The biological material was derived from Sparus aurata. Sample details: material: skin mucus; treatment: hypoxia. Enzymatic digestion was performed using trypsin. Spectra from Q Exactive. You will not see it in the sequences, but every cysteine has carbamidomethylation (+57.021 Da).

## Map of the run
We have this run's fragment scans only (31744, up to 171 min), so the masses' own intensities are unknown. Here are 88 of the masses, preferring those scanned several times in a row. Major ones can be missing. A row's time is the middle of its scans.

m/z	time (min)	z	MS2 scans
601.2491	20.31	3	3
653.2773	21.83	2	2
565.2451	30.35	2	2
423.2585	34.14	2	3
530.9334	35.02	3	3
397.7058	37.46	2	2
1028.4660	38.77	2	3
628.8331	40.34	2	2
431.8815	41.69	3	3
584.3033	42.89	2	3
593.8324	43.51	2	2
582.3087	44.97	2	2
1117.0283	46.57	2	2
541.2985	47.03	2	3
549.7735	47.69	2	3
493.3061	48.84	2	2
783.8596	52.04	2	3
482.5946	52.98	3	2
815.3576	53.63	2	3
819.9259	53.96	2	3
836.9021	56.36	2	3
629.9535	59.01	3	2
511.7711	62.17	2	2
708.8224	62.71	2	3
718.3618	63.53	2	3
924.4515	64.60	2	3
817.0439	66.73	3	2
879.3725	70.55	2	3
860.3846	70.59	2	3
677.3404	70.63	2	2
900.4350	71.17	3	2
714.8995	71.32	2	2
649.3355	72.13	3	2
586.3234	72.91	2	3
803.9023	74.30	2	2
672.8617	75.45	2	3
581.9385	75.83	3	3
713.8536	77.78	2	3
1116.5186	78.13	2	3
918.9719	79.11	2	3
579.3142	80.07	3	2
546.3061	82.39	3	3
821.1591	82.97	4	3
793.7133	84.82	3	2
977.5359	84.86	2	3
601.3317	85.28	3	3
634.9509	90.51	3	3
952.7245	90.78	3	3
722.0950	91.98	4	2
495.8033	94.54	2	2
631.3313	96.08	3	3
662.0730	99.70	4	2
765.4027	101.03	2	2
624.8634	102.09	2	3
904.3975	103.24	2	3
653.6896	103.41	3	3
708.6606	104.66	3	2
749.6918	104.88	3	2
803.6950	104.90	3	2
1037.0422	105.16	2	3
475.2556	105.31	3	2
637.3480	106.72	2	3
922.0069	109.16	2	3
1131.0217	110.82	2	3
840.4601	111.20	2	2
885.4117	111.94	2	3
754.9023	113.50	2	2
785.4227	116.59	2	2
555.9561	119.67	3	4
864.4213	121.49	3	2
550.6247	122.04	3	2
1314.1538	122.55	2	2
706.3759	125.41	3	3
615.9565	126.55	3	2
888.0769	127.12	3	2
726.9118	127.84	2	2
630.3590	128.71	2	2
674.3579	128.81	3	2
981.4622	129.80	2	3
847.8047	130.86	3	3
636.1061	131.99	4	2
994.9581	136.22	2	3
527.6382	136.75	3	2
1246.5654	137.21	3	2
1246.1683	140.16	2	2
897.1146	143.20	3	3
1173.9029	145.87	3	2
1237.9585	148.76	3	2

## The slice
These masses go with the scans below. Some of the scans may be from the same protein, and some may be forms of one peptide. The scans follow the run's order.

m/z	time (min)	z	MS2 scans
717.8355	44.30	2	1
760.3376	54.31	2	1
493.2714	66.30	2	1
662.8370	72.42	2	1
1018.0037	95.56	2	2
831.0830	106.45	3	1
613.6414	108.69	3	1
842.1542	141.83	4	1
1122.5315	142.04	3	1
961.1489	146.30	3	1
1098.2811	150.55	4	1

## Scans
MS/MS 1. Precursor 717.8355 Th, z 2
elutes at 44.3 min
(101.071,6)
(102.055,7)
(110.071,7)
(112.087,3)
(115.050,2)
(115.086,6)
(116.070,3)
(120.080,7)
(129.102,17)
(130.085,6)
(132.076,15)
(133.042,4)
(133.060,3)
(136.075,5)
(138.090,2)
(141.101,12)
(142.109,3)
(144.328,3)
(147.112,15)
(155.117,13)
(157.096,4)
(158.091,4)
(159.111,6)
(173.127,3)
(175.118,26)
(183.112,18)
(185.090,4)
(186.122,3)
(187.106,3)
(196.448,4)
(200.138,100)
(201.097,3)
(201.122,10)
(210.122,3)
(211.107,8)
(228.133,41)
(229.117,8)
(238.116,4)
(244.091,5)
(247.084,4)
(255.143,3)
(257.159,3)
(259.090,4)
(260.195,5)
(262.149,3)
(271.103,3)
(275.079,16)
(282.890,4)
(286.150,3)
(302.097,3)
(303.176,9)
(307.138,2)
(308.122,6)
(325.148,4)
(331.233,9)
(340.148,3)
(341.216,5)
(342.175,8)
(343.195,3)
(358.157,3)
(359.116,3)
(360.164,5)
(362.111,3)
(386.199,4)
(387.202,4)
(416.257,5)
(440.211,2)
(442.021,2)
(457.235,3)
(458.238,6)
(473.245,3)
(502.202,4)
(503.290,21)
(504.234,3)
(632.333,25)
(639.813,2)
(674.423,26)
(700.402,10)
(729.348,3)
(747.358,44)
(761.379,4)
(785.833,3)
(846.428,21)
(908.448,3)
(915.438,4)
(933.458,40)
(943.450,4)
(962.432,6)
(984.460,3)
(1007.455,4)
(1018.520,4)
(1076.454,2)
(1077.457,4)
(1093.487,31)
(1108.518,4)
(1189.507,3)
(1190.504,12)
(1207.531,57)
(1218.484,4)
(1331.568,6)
Peptide candidates:
1. NINCSVDESLQR: secure, 99%
From: hydroxymethylglutaryl-CoA lyase (HMGCL, A0A671W7H6)
Marked peaks: 200.138 -> a2, 1207.531 -> y10, 747.358 -> y6, 228.133 -> b2, 933.458 -> y8, 1093.487 -> y9, 175.118 -> y1, 632.333 -> y5, 503.290 -> y4, 846.428 -> y7, 183.112 -> internal-SL-H2O, 275.079 -> internal-NC, 1190.504 -> y10-NH3, 201.122 -> internal-SL, 303.176 -> y2, 211.107 -> b2-NH3, 342.175 -> b3, 102.055 -> immonium E, 101.071 -> immonium Q, 159.111 -> internal-SV-CO, 416.257 -> y3, 325.148 -> b3-NH3, 502.202 -> b4, 247.084 -> internal-NC-CO, 158.091 -> y1-NH3, 133.042 -> immonium C(cam), 187.106 -> internal-SV, 729.348 -> y6-H2O, 210.122 -> b2-H2O, 112.087 -> immonium R-NH3, 173.127 -> internal-SL-CO, 362.111 -> internal-NCS, 286.150 -> y2-NH3, 1076.454 -> y9-NH3

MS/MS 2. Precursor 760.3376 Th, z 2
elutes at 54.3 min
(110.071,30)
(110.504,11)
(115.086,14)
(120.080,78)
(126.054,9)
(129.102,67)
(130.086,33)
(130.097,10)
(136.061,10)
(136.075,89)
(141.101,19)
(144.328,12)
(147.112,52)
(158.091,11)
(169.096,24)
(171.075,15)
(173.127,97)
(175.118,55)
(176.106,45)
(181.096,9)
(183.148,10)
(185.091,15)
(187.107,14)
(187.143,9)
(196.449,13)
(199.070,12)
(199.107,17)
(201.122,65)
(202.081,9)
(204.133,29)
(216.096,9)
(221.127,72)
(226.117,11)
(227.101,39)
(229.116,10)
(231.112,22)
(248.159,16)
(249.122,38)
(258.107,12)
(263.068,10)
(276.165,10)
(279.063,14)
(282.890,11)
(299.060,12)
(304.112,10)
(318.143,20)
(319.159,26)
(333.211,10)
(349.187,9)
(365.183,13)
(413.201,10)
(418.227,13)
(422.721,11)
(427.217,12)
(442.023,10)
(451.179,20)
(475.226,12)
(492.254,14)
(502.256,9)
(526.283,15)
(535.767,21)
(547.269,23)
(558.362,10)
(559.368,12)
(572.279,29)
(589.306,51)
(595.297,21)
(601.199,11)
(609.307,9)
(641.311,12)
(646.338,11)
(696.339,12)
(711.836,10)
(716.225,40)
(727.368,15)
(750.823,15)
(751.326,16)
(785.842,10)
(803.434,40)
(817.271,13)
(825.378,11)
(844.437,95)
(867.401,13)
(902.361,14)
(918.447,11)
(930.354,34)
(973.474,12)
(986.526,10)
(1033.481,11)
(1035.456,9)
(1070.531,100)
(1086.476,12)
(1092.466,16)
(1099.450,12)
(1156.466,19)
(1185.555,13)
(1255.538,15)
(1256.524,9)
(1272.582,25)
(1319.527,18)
Peptide candidates:
1. TVYGGGCSEMLM[+15.9949]AK: uncertain, 60%
2. TVYGGGCSEM[+15.9949]LMAK: outside chance, 25%
Too few site-determining ions to place the modification firmly.
From: T-complex protein 1 subunit beta (CCT2, A0A671W8P1)
Marked peaks, taking the likeliest candidate: 173.127 -> a2, 136.075 -> immonium Y, 129.102 -> y1-H2O, 201.122 -> b2, 147.112 -> y1, 130.086 -> y1-NH3, 1156.466 -> y11, 1319.527 -> y12, 751.326 -> parent-H2O 2+, 1255.538 -> y12-CH4SO, 365.183 -> y3, 1099.450 -> y10, 825.378 -> y7, 1035.456 -> y10-CH4SO, 609.307 -> y5

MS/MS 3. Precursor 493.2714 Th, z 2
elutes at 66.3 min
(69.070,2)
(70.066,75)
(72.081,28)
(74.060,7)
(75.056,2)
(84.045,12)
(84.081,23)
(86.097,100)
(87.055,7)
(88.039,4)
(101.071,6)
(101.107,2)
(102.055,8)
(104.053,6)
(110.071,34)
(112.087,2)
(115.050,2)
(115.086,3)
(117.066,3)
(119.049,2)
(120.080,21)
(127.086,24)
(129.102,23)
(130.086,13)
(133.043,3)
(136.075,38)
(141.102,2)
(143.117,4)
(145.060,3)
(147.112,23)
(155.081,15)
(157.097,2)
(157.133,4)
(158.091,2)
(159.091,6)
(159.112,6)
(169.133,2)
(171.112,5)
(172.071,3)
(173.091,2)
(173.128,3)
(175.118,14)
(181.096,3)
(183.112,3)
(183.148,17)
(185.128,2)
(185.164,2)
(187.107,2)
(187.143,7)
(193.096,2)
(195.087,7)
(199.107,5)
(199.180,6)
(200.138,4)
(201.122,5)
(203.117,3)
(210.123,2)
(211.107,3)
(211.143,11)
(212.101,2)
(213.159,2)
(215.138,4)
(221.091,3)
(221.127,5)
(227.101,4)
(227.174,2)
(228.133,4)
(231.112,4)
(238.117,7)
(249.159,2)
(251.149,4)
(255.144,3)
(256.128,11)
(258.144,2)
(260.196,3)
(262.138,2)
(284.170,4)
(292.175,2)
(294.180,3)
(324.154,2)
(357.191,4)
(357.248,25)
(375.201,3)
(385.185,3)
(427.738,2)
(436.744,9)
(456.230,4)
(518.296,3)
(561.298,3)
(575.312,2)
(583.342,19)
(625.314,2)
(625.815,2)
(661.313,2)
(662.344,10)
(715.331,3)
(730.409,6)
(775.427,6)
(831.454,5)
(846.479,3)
Peptide candidates:
1. GPTFPEPLK: secure, 99%
From: Uroporphyrinogen decarboxylase (UROD, A0A671WWX7)
Marked peaks: 86.097 -> immonium L/I, 70.066 -> immonium P, 357.248 -> y3, 127.086 -> a2, 84.081 -> immonium K-NH3, 147.112 -> y1, 129.102 -> y1-H2O, 120.080 -> immonium F, 583.342 -> y5, 183.148 -> internal-PL-CO, 155.081 -> b2, 130.086 -> y1-NH3, 84.045 -> immonium E-H2O, 211.143 -> internal-PL, 256.128 -> b3, 102.055 -> immonium E, 74.060 -> immonium T, 238.117 -> b3-H2O, 730.409 -> y6, 171.112 -> internal-PT-CO, 831.454 -> y7, 199.107 -> internal-PT, 228.133 -> a3, 227.101 -> internal-PE, 357.191 -> y6-NH3 2+, 260.196 -> y2, 181.096 -> internal-PT-H2O, 385.185 -> b4-H2O, 292.175 -> y5 2+, 324.154 -> internal-PEP, 101.107 -> immonium K

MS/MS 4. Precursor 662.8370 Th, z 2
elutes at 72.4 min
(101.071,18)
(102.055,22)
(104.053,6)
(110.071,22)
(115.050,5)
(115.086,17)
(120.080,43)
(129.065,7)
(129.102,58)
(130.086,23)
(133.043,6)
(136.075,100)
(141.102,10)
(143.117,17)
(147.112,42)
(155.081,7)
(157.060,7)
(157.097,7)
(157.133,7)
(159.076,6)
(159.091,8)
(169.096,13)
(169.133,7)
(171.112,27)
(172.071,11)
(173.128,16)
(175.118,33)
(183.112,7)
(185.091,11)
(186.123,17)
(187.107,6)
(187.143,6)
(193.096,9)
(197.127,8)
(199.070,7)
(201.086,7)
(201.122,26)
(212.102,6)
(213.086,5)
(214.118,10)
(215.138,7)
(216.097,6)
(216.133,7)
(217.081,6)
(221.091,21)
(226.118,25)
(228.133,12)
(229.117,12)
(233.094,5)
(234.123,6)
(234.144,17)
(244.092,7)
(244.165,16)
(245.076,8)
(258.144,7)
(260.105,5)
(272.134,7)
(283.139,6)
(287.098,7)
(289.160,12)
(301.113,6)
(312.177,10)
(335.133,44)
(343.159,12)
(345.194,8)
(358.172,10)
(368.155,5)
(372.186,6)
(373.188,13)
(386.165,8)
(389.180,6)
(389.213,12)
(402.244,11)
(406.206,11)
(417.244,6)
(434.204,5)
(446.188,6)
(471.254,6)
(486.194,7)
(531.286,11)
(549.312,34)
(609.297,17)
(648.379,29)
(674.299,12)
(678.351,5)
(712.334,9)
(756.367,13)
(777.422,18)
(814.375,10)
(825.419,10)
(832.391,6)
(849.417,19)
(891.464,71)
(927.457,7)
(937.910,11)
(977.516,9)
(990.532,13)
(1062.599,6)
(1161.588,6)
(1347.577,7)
Peptide candidates:
1. YGNVNEVFINR: secure, 99%
From: Paraspeckle component 1 (pspc1, A0A671YZ97)
Marked peaks: 136.075 -> immonium Y, 891.464 -> y7, 335.133 -> b3, 120.080 -> immonium F, 549.312 -> y4, 175.118 -> y1, 648.379 -> y5, 102.055 -> immonium E, 221.091 -> b2, 777.422 -> y6, 990.532 -> y8, 289.160 -> y2, 343.159 -> internal-VNE, 389.213 -> y6 2+, 406.206 -> a4, 402.244 -> y3, 193.096 -> a2, 272.134 -> y2-NH3, 1161.588 -> y10, 434.204 -> b4

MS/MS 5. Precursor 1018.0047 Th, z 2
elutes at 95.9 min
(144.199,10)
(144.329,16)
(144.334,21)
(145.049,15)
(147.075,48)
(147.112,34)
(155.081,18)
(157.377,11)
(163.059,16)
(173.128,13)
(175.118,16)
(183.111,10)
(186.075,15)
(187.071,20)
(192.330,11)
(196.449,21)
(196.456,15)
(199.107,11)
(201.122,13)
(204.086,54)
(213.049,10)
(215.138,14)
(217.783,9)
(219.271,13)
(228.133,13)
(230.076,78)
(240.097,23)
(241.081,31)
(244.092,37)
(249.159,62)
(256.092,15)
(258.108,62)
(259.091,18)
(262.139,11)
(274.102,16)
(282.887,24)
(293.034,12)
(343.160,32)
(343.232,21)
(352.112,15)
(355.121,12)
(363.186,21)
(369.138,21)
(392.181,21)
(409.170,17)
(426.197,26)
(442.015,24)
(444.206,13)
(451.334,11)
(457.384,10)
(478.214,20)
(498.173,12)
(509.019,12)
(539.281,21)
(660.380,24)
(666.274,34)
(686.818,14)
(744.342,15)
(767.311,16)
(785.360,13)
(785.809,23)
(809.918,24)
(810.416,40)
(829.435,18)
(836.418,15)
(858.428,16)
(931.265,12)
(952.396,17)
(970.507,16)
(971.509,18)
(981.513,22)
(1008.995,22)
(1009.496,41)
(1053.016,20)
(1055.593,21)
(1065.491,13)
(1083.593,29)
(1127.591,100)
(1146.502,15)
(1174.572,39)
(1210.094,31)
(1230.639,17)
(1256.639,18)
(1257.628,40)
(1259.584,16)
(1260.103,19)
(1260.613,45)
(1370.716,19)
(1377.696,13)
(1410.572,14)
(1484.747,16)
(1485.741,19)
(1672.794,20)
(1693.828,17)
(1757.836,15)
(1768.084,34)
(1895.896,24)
Peptide candidates:
1. RMENVNILIANTGMDTDK: secure, 99%
From: T-complex protein 1 subunit beta (CCT2, A0A671W8P1)
Marked peaks: 1009.496 -> parent-NH3 2+, 810.416 -> y15 2+ 13C, 147.112 -> y1, 666.274 -> y6, 1083.593 -> b9, 809.918 -> y15 2+, 1008.995 -> parent-H2O 2+, 1055.593 -> a9, 363.186 -> y3, 478.214 -> y4, 1672.794 -> b15, 971.509 -> b8 13C, 952.396 -> y9, 767.311 -> y7, 970.507 -> b8, 744.342 -> b6, 1065.491 -> y10, 262.139 -> y2

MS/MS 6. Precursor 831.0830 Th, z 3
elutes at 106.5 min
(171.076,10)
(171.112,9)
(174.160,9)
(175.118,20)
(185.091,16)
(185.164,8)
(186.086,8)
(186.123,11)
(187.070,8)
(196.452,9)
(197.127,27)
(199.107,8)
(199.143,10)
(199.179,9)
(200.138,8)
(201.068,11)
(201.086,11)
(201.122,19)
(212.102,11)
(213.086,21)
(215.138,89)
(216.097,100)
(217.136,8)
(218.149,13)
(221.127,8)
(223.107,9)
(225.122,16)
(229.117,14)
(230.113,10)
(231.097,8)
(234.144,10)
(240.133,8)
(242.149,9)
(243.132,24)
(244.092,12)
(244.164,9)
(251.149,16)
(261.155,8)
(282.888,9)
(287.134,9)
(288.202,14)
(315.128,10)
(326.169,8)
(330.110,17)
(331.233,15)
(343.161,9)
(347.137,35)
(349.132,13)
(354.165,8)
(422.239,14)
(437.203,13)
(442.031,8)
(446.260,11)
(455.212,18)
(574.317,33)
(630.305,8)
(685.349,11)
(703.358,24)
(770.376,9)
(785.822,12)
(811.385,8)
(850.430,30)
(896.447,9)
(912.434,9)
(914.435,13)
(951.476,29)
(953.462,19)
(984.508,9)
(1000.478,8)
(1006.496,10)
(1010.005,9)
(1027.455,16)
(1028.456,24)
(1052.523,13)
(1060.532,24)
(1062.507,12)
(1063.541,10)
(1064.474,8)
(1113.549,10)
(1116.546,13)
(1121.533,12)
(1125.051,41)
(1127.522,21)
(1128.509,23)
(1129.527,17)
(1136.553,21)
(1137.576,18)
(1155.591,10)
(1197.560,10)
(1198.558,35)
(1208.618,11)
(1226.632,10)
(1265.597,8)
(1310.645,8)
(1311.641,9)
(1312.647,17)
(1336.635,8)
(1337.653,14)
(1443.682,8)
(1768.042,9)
Peptide candidates:
1. EIETLNDRLAAEGQTFEGADLAK: secure, 99%
From: WD repeat-containing protein 37 (WDR37, A0A671Z4V0)
Marked peaks: 215.138 -> a2, 1125.051 -> y21 2+, 574.317 -> y6, 850.430 -> y8, 951.476 -> y9, 243.132 -> b2, 1060.532 -> y20 2+, 703.358 -> y7, 1136.553 -> y11, 953.462 -> y18 2+, 201.122 -> y2-NH3, 455.212 -> b4-H2O, 1137.576 -> b10-H2O, 225.122 -> b2-H2O, 331.233 -> y3, 1337.653 -> b12-H2O, 218.149 -> y2, 1116.546 -> y21-NH3 2+, 1062.507 -> y10-NH3, 244.092 -> internal-GAD, 1208.618 -> b11-H2O, 685.349 -> y7-H2O, 446.260 -> y4, 315.128 -> internal-EGQ, 1226.632 -> b11, 1155.591 -> b10, 343.161 -> internal-LND, 1010.005 -> y19 2+, 287.134 -> internal-GQT, 896.447 -> y17 2+, 1265.597 -> y12, 1336.635 -> y13, 200.138 -> y2-H2O, 354.165 -> b3-H2O

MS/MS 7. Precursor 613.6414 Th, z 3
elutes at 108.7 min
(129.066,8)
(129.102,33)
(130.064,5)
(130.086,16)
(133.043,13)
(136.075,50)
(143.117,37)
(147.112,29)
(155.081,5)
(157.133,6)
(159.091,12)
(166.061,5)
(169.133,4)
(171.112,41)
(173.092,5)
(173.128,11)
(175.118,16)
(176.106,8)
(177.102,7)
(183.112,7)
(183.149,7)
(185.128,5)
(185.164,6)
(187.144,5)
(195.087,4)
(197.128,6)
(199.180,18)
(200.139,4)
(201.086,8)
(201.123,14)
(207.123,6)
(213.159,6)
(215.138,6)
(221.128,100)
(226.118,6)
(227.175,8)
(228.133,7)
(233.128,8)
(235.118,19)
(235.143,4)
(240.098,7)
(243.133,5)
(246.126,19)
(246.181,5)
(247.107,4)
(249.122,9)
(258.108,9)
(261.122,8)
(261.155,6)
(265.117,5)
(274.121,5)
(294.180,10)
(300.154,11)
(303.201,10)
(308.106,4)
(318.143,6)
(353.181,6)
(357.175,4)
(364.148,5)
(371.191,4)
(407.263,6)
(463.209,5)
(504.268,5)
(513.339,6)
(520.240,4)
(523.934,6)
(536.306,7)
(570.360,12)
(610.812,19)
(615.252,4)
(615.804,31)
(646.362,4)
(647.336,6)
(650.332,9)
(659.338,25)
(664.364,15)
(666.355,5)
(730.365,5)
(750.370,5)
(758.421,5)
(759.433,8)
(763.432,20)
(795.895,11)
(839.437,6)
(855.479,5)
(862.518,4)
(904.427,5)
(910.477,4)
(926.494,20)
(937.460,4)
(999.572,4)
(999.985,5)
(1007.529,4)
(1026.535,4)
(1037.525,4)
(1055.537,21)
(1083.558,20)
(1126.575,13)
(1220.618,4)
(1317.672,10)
Peptide candidates:
1. TFCIPHGGGGPGMGPIGVK: secure, 99%
From: Glycine cleavage system P protein (GLDC, A0A671UM37)
Marked peaks: 221.128 -> a2, 129.102 -> y1-H2O, 147.112 -> y1, 659.338 -> y15 2+, 1083.558 -> y13, 610.812 -> y14 2+, 130.086 -> y1-NH3, 133.043 -> immonium C(cam), 570.360 -> y6, 795.895 -> y17 2+, 303.201 -> y3, 1317.672 -> y15, 249.122 -> b2, 513.339 -> y5, 758.421 -> y8, 246.181 -> y2, 855.479 -> y9, 1026.535 -> y12, 1220.618 -> y14
Probable co-eluting peptide: VAEYVQELFK (2+), giving 171.112 -> b2, 294.180 -> y2, 300.154 -> b3, 407.263 -> y3, 536.306 -> y4, 664.364 -> y5, 763.432 -> y6, 926.494 -> y7, 1055.537 -> y8, 1126.575 -> y9

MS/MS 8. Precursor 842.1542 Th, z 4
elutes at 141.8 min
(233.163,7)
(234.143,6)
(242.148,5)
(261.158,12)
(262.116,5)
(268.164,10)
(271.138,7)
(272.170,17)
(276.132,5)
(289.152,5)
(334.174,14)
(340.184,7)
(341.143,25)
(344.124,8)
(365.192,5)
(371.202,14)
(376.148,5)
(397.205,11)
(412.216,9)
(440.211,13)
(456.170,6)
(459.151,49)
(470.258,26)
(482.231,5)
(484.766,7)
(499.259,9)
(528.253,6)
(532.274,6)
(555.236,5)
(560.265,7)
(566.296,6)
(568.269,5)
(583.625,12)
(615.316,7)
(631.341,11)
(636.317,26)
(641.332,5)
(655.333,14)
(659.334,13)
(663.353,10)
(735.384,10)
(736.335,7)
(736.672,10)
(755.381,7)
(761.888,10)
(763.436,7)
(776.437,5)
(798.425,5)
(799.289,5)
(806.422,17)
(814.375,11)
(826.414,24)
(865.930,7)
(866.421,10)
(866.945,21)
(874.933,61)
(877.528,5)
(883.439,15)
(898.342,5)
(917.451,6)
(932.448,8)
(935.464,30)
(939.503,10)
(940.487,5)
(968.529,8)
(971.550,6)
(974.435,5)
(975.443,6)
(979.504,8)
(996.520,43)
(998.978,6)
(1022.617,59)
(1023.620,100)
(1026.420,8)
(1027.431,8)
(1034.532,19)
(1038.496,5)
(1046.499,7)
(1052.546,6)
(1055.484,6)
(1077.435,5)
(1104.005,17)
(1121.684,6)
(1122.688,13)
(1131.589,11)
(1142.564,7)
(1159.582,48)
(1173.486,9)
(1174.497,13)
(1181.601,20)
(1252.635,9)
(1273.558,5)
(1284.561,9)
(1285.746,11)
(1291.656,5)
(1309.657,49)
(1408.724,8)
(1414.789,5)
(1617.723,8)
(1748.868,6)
Peptide candidates:
1. GYIANLGHGLYPDMDPENVGAFVEAVHQHSK: secure, 99%
From: Uroporphyrinogen decarboxylase (UROD, A0A671WWX7)
Marked peaks: 874.933 -> y16 2+, 459.151 -> internal-PDMD, 1309.657 -> y12, 1159.582 -> b11, 996.520 -> b10, 935.464 -> y8, 636.317 -> y5, 341.143 -> internal-PEN, 826.414 -> b8, 1181.601 -> y10, 1034.532 -> y9, 1104.005 -> y20 2+, 806.422 -> y7, 883.439 -> b9, 334.174 -> b3, 371.202 -> y3, 655.333 -> y12 2+, 440.211 -> internal-PENV, 583.625 -> y16 3+, 1131.589 -> a11, 735.384 -> y6, 736.672 -> y20 3+ 13C, 761.888 -> y14 2+, 499.259 -> y4, 1252.635 -> y11, 968.529 -> a10, 932.448 -> y17 2+, 1408.724 -> y13, 344.124 -> internal-PDM, 1617.723 -> b15, 1142.564 -> b11-NH3, 615.316 -> b6-NH3, 271.138 -> internal-NVG, 865.930 -> y16-H2O 2+, 736.335 -> y20 3+, 456.170 -> internal-DPEN, 234.143 -> y2, 1748.868 -> y16, 917.451 -> y8-H2O, 1055.484 -> y19 2+, 376.148 -> internal-YPD, 798.425 -> a8, 365.192 -> internal-VHQ, 568.269 -> internal-PENVGA, 276.132 -> internal-GAF, 1291.656 -> y12-H2O, 482.231 -> y4-NH3

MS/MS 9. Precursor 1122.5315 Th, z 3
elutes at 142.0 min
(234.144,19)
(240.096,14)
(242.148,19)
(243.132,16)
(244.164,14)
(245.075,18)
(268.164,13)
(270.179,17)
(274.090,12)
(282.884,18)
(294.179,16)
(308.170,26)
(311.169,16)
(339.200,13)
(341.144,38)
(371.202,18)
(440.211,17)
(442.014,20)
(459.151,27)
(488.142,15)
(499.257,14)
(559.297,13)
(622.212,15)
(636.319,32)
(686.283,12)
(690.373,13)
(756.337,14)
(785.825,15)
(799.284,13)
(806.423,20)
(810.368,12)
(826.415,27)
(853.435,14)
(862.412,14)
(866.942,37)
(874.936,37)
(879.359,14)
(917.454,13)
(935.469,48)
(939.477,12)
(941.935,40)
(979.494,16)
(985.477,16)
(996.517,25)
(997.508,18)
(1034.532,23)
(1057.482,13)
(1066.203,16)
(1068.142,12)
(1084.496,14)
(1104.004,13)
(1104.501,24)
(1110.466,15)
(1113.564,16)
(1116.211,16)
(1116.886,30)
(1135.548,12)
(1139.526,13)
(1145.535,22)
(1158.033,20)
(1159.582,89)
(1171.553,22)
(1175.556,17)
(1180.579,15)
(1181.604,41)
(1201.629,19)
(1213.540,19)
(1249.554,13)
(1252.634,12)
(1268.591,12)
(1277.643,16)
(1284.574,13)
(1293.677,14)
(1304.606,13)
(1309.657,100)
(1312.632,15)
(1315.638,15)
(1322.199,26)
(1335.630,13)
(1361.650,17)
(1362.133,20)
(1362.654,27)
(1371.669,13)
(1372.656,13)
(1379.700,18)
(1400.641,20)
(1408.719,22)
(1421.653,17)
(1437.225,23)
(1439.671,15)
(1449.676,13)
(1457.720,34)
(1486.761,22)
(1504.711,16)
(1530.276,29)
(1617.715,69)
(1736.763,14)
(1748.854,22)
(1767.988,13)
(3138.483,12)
Same neutral mass as scan 8, in a different charge state and at about the same time. The peaks in common include that scan's y9, y10, y11, y12, y13, y16, y16 2+ and y20 2+.
Peptide candidates:
1. GYIANLGHGLYPDMDPENVGAFVEAVHQHSK: probable, 90%
From: Uroporphyrinogen decarboxylase (UROD, A0A671WWX7)
Marked peaks: 1309.657 -> y12, 1159.582 -> b11, 1617.715 -> b15, 935.469 -> y8, 1181.604 -> y10, 341.144 -> internal-PEN, 874.936 -> y16 2+, 636.319 -> y5, 826.415 -> b8, 459.151 -> internal-PDMD, 308.170 -> internal-LGH, 996.517 -> b10, 1104.501 -> y20 2+ 13C, 1034.532 -> y9, 1408.719 -> y13, 1748.854 -> y16, 806.423 -> y7, 1158.033 -> b22-NH3 2+, 234.144 -> y2, 371.202 -> y3, 440.211 -> internal-PENV, 979.494 -> b10-NH3, 499.257 -> y4, 1084.496 -> b21-NH3 2+, 1104.004 -> y20 2+, 1057.482 -> b20 2+, 917.454 -> y8-H2O, 1371.669 -> b13, 1252.634 -> y11

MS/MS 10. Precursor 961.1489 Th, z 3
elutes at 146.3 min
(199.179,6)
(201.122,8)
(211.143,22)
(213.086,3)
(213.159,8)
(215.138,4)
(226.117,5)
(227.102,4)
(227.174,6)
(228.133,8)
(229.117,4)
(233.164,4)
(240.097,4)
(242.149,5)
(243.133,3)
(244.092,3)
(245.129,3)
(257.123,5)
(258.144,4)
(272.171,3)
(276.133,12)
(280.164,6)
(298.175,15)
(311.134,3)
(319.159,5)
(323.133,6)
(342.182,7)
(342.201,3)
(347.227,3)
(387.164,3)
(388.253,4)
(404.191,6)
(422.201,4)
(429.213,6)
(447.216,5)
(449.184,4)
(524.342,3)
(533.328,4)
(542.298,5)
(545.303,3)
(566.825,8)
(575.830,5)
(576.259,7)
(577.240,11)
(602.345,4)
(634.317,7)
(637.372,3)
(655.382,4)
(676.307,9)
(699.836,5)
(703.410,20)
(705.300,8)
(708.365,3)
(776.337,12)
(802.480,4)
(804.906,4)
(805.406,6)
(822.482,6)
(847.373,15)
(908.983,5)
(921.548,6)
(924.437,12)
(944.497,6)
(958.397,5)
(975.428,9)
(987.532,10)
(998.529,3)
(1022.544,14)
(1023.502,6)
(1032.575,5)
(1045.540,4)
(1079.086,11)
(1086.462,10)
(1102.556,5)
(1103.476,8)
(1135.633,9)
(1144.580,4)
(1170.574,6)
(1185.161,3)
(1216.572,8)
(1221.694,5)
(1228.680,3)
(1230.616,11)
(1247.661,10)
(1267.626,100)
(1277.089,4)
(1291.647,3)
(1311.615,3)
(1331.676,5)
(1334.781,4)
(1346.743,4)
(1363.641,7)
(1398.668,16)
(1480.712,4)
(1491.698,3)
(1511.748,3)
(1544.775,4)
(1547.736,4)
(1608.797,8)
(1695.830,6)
Peptide candidates:
1. LVETTTGLNNTFVQFIQQAAEEQGDK: secure, 99%
From: DNA helicase (ATRX, A0A671WTN9)
Marked peaks: 847.373 -> y8, 776.337 -> y7, 1086.462 -> y10-NH3, 975.428 -> y9, 1216.572 -> y11, 213.159 -> b2, 705.300 -> y6, 1363.641 -> y12, 576.259 -> y5, 319.159 -> y3, 447.216 -> y4, 958.397 -> y9-NH3, 1144.580 -> b11, 1491.698 -> y13, 1291.647 -> b12, 342.201 -> b3

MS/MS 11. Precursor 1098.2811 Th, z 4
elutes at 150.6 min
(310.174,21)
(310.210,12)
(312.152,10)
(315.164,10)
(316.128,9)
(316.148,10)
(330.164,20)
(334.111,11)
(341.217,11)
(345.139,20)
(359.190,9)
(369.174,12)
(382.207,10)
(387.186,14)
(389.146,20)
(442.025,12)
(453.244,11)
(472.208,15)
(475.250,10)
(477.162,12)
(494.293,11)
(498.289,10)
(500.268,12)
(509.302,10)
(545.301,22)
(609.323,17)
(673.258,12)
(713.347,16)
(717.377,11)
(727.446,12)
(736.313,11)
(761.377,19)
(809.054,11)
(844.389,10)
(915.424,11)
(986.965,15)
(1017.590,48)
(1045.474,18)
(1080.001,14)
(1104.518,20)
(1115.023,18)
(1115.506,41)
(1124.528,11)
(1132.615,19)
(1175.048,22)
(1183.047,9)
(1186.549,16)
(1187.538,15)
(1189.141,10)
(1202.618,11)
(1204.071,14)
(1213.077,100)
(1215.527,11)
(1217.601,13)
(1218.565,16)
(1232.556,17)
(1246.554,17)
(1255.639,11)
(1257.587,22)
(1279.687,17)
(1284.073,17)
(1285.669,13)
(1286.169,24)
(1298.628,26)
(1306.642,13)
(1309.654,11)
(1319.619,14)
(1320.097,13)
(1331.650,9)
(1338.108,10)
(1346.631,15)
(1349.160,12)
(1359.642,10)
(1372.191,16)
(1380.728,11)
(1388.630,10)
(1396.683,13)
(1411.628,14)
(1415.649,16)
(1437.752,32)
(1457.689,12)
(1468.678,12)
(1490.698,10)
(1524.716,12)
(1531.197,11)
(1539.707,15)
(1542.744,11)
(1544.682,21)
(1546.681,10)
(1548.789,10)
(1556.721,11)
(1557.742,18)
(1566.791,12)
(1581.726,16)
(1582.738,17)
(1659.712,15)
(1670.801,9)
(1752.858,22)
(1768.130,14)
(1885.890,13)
Peptide candidates:
1. LESLLNYQTMICDITGLPVANASLLDEGTAAAEAMQLCHR: probable, 90%
From: Glycine cleavage system P protein (GLDC, A0A671UM37)
Marked peaks: 1213.077 -> y23 2+, 1115.506 -> y9, 1257.587 -> y11, 1544.682 -> y14, 389.146 -> internal-ICD, 330.164 -> b3, 1115.023 -> y21 2+, 1582.738 -> b13 13C, 1581.726 -> b13, 1415.649 -> y13, 713.347 -> y5, 1186.549 -> y10, 1659.712 -> y15, 986.965 -> y18 2+, 472.208 -> y3, 1204.071 -> y23-H2O 2+, 387.186 -> internal-DITG, 1396.683 -> y27-NH3 2+, 1885.890 -> y17, 310.210 -> internal-LPV, 915.424 -> y7, 1542.744 -> y29 2+, 809.054 -> y23 3+, 341.217 -> internal-LLN, 453.244 -> internal-PVANA, 315.164 -> internal-TAAA, 844.389 -> y6, 312.152 -> b3-H2O, 382.207 -> internal-PVAN

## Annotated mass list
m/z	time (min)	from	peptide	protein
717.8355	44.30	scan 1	NINCSVDESLQR	HMGCL
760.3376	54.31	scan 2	TVYGGGCSEMLM[+15.9949]AK (site uncertain)	CCT2
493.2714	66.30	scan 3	GPTFPEPLK	UROD
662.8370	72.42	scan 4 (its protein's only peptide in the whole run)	YGNVNEVFINR	pspc1 (rests on one peptide)
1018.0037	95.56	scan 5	RMENVNILIANTGMDTDK	CCT2
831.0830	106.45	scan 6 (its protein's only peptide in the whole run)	EIETLNDRLAAEGQTFEGADLAK	WDR37 (rests on one peptide)
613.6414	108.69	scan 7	TFCIPHGGGGPGMGPIGVK	GLDC
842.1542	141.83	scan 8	GYIANLGHGLYPDMDPENVGAFVEAVHQHSK	UROD
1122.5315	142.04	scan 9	GYIANLGHGLYPDMDPENVGAFVEAVHQHSK	UROD
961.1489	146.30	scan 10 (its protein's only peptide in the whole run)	LVETTTGLNNTFVQFIQQAAEEQGDK	ATRX (rests on one peptide)
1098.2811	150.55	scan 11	LESLLNYQTMICDITGLPVANASLLDEGTAAAEAMQLCHR	GLDC

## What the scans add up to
- Scans 2 and 5: 2 peptides of T-complex protein 1 subunit beta (CCT2, A0A671W8P1). These scans cover residues 231-248 and 406-419 of its 535 residues.
- Scans 3, 8 and 9: 2 peptides of Uroporphyrinogen decarboxylase (UROD, A0A671WWX7). These scans cover residues 120-128 and 346-376 of its 382 residues.
- Scans 7 and 11: 2 peptides of Glycine cleavage system P protein (GLDC, A0A671UM37). These scans cover residues 172-211 and 754-772 of its 1018 residues.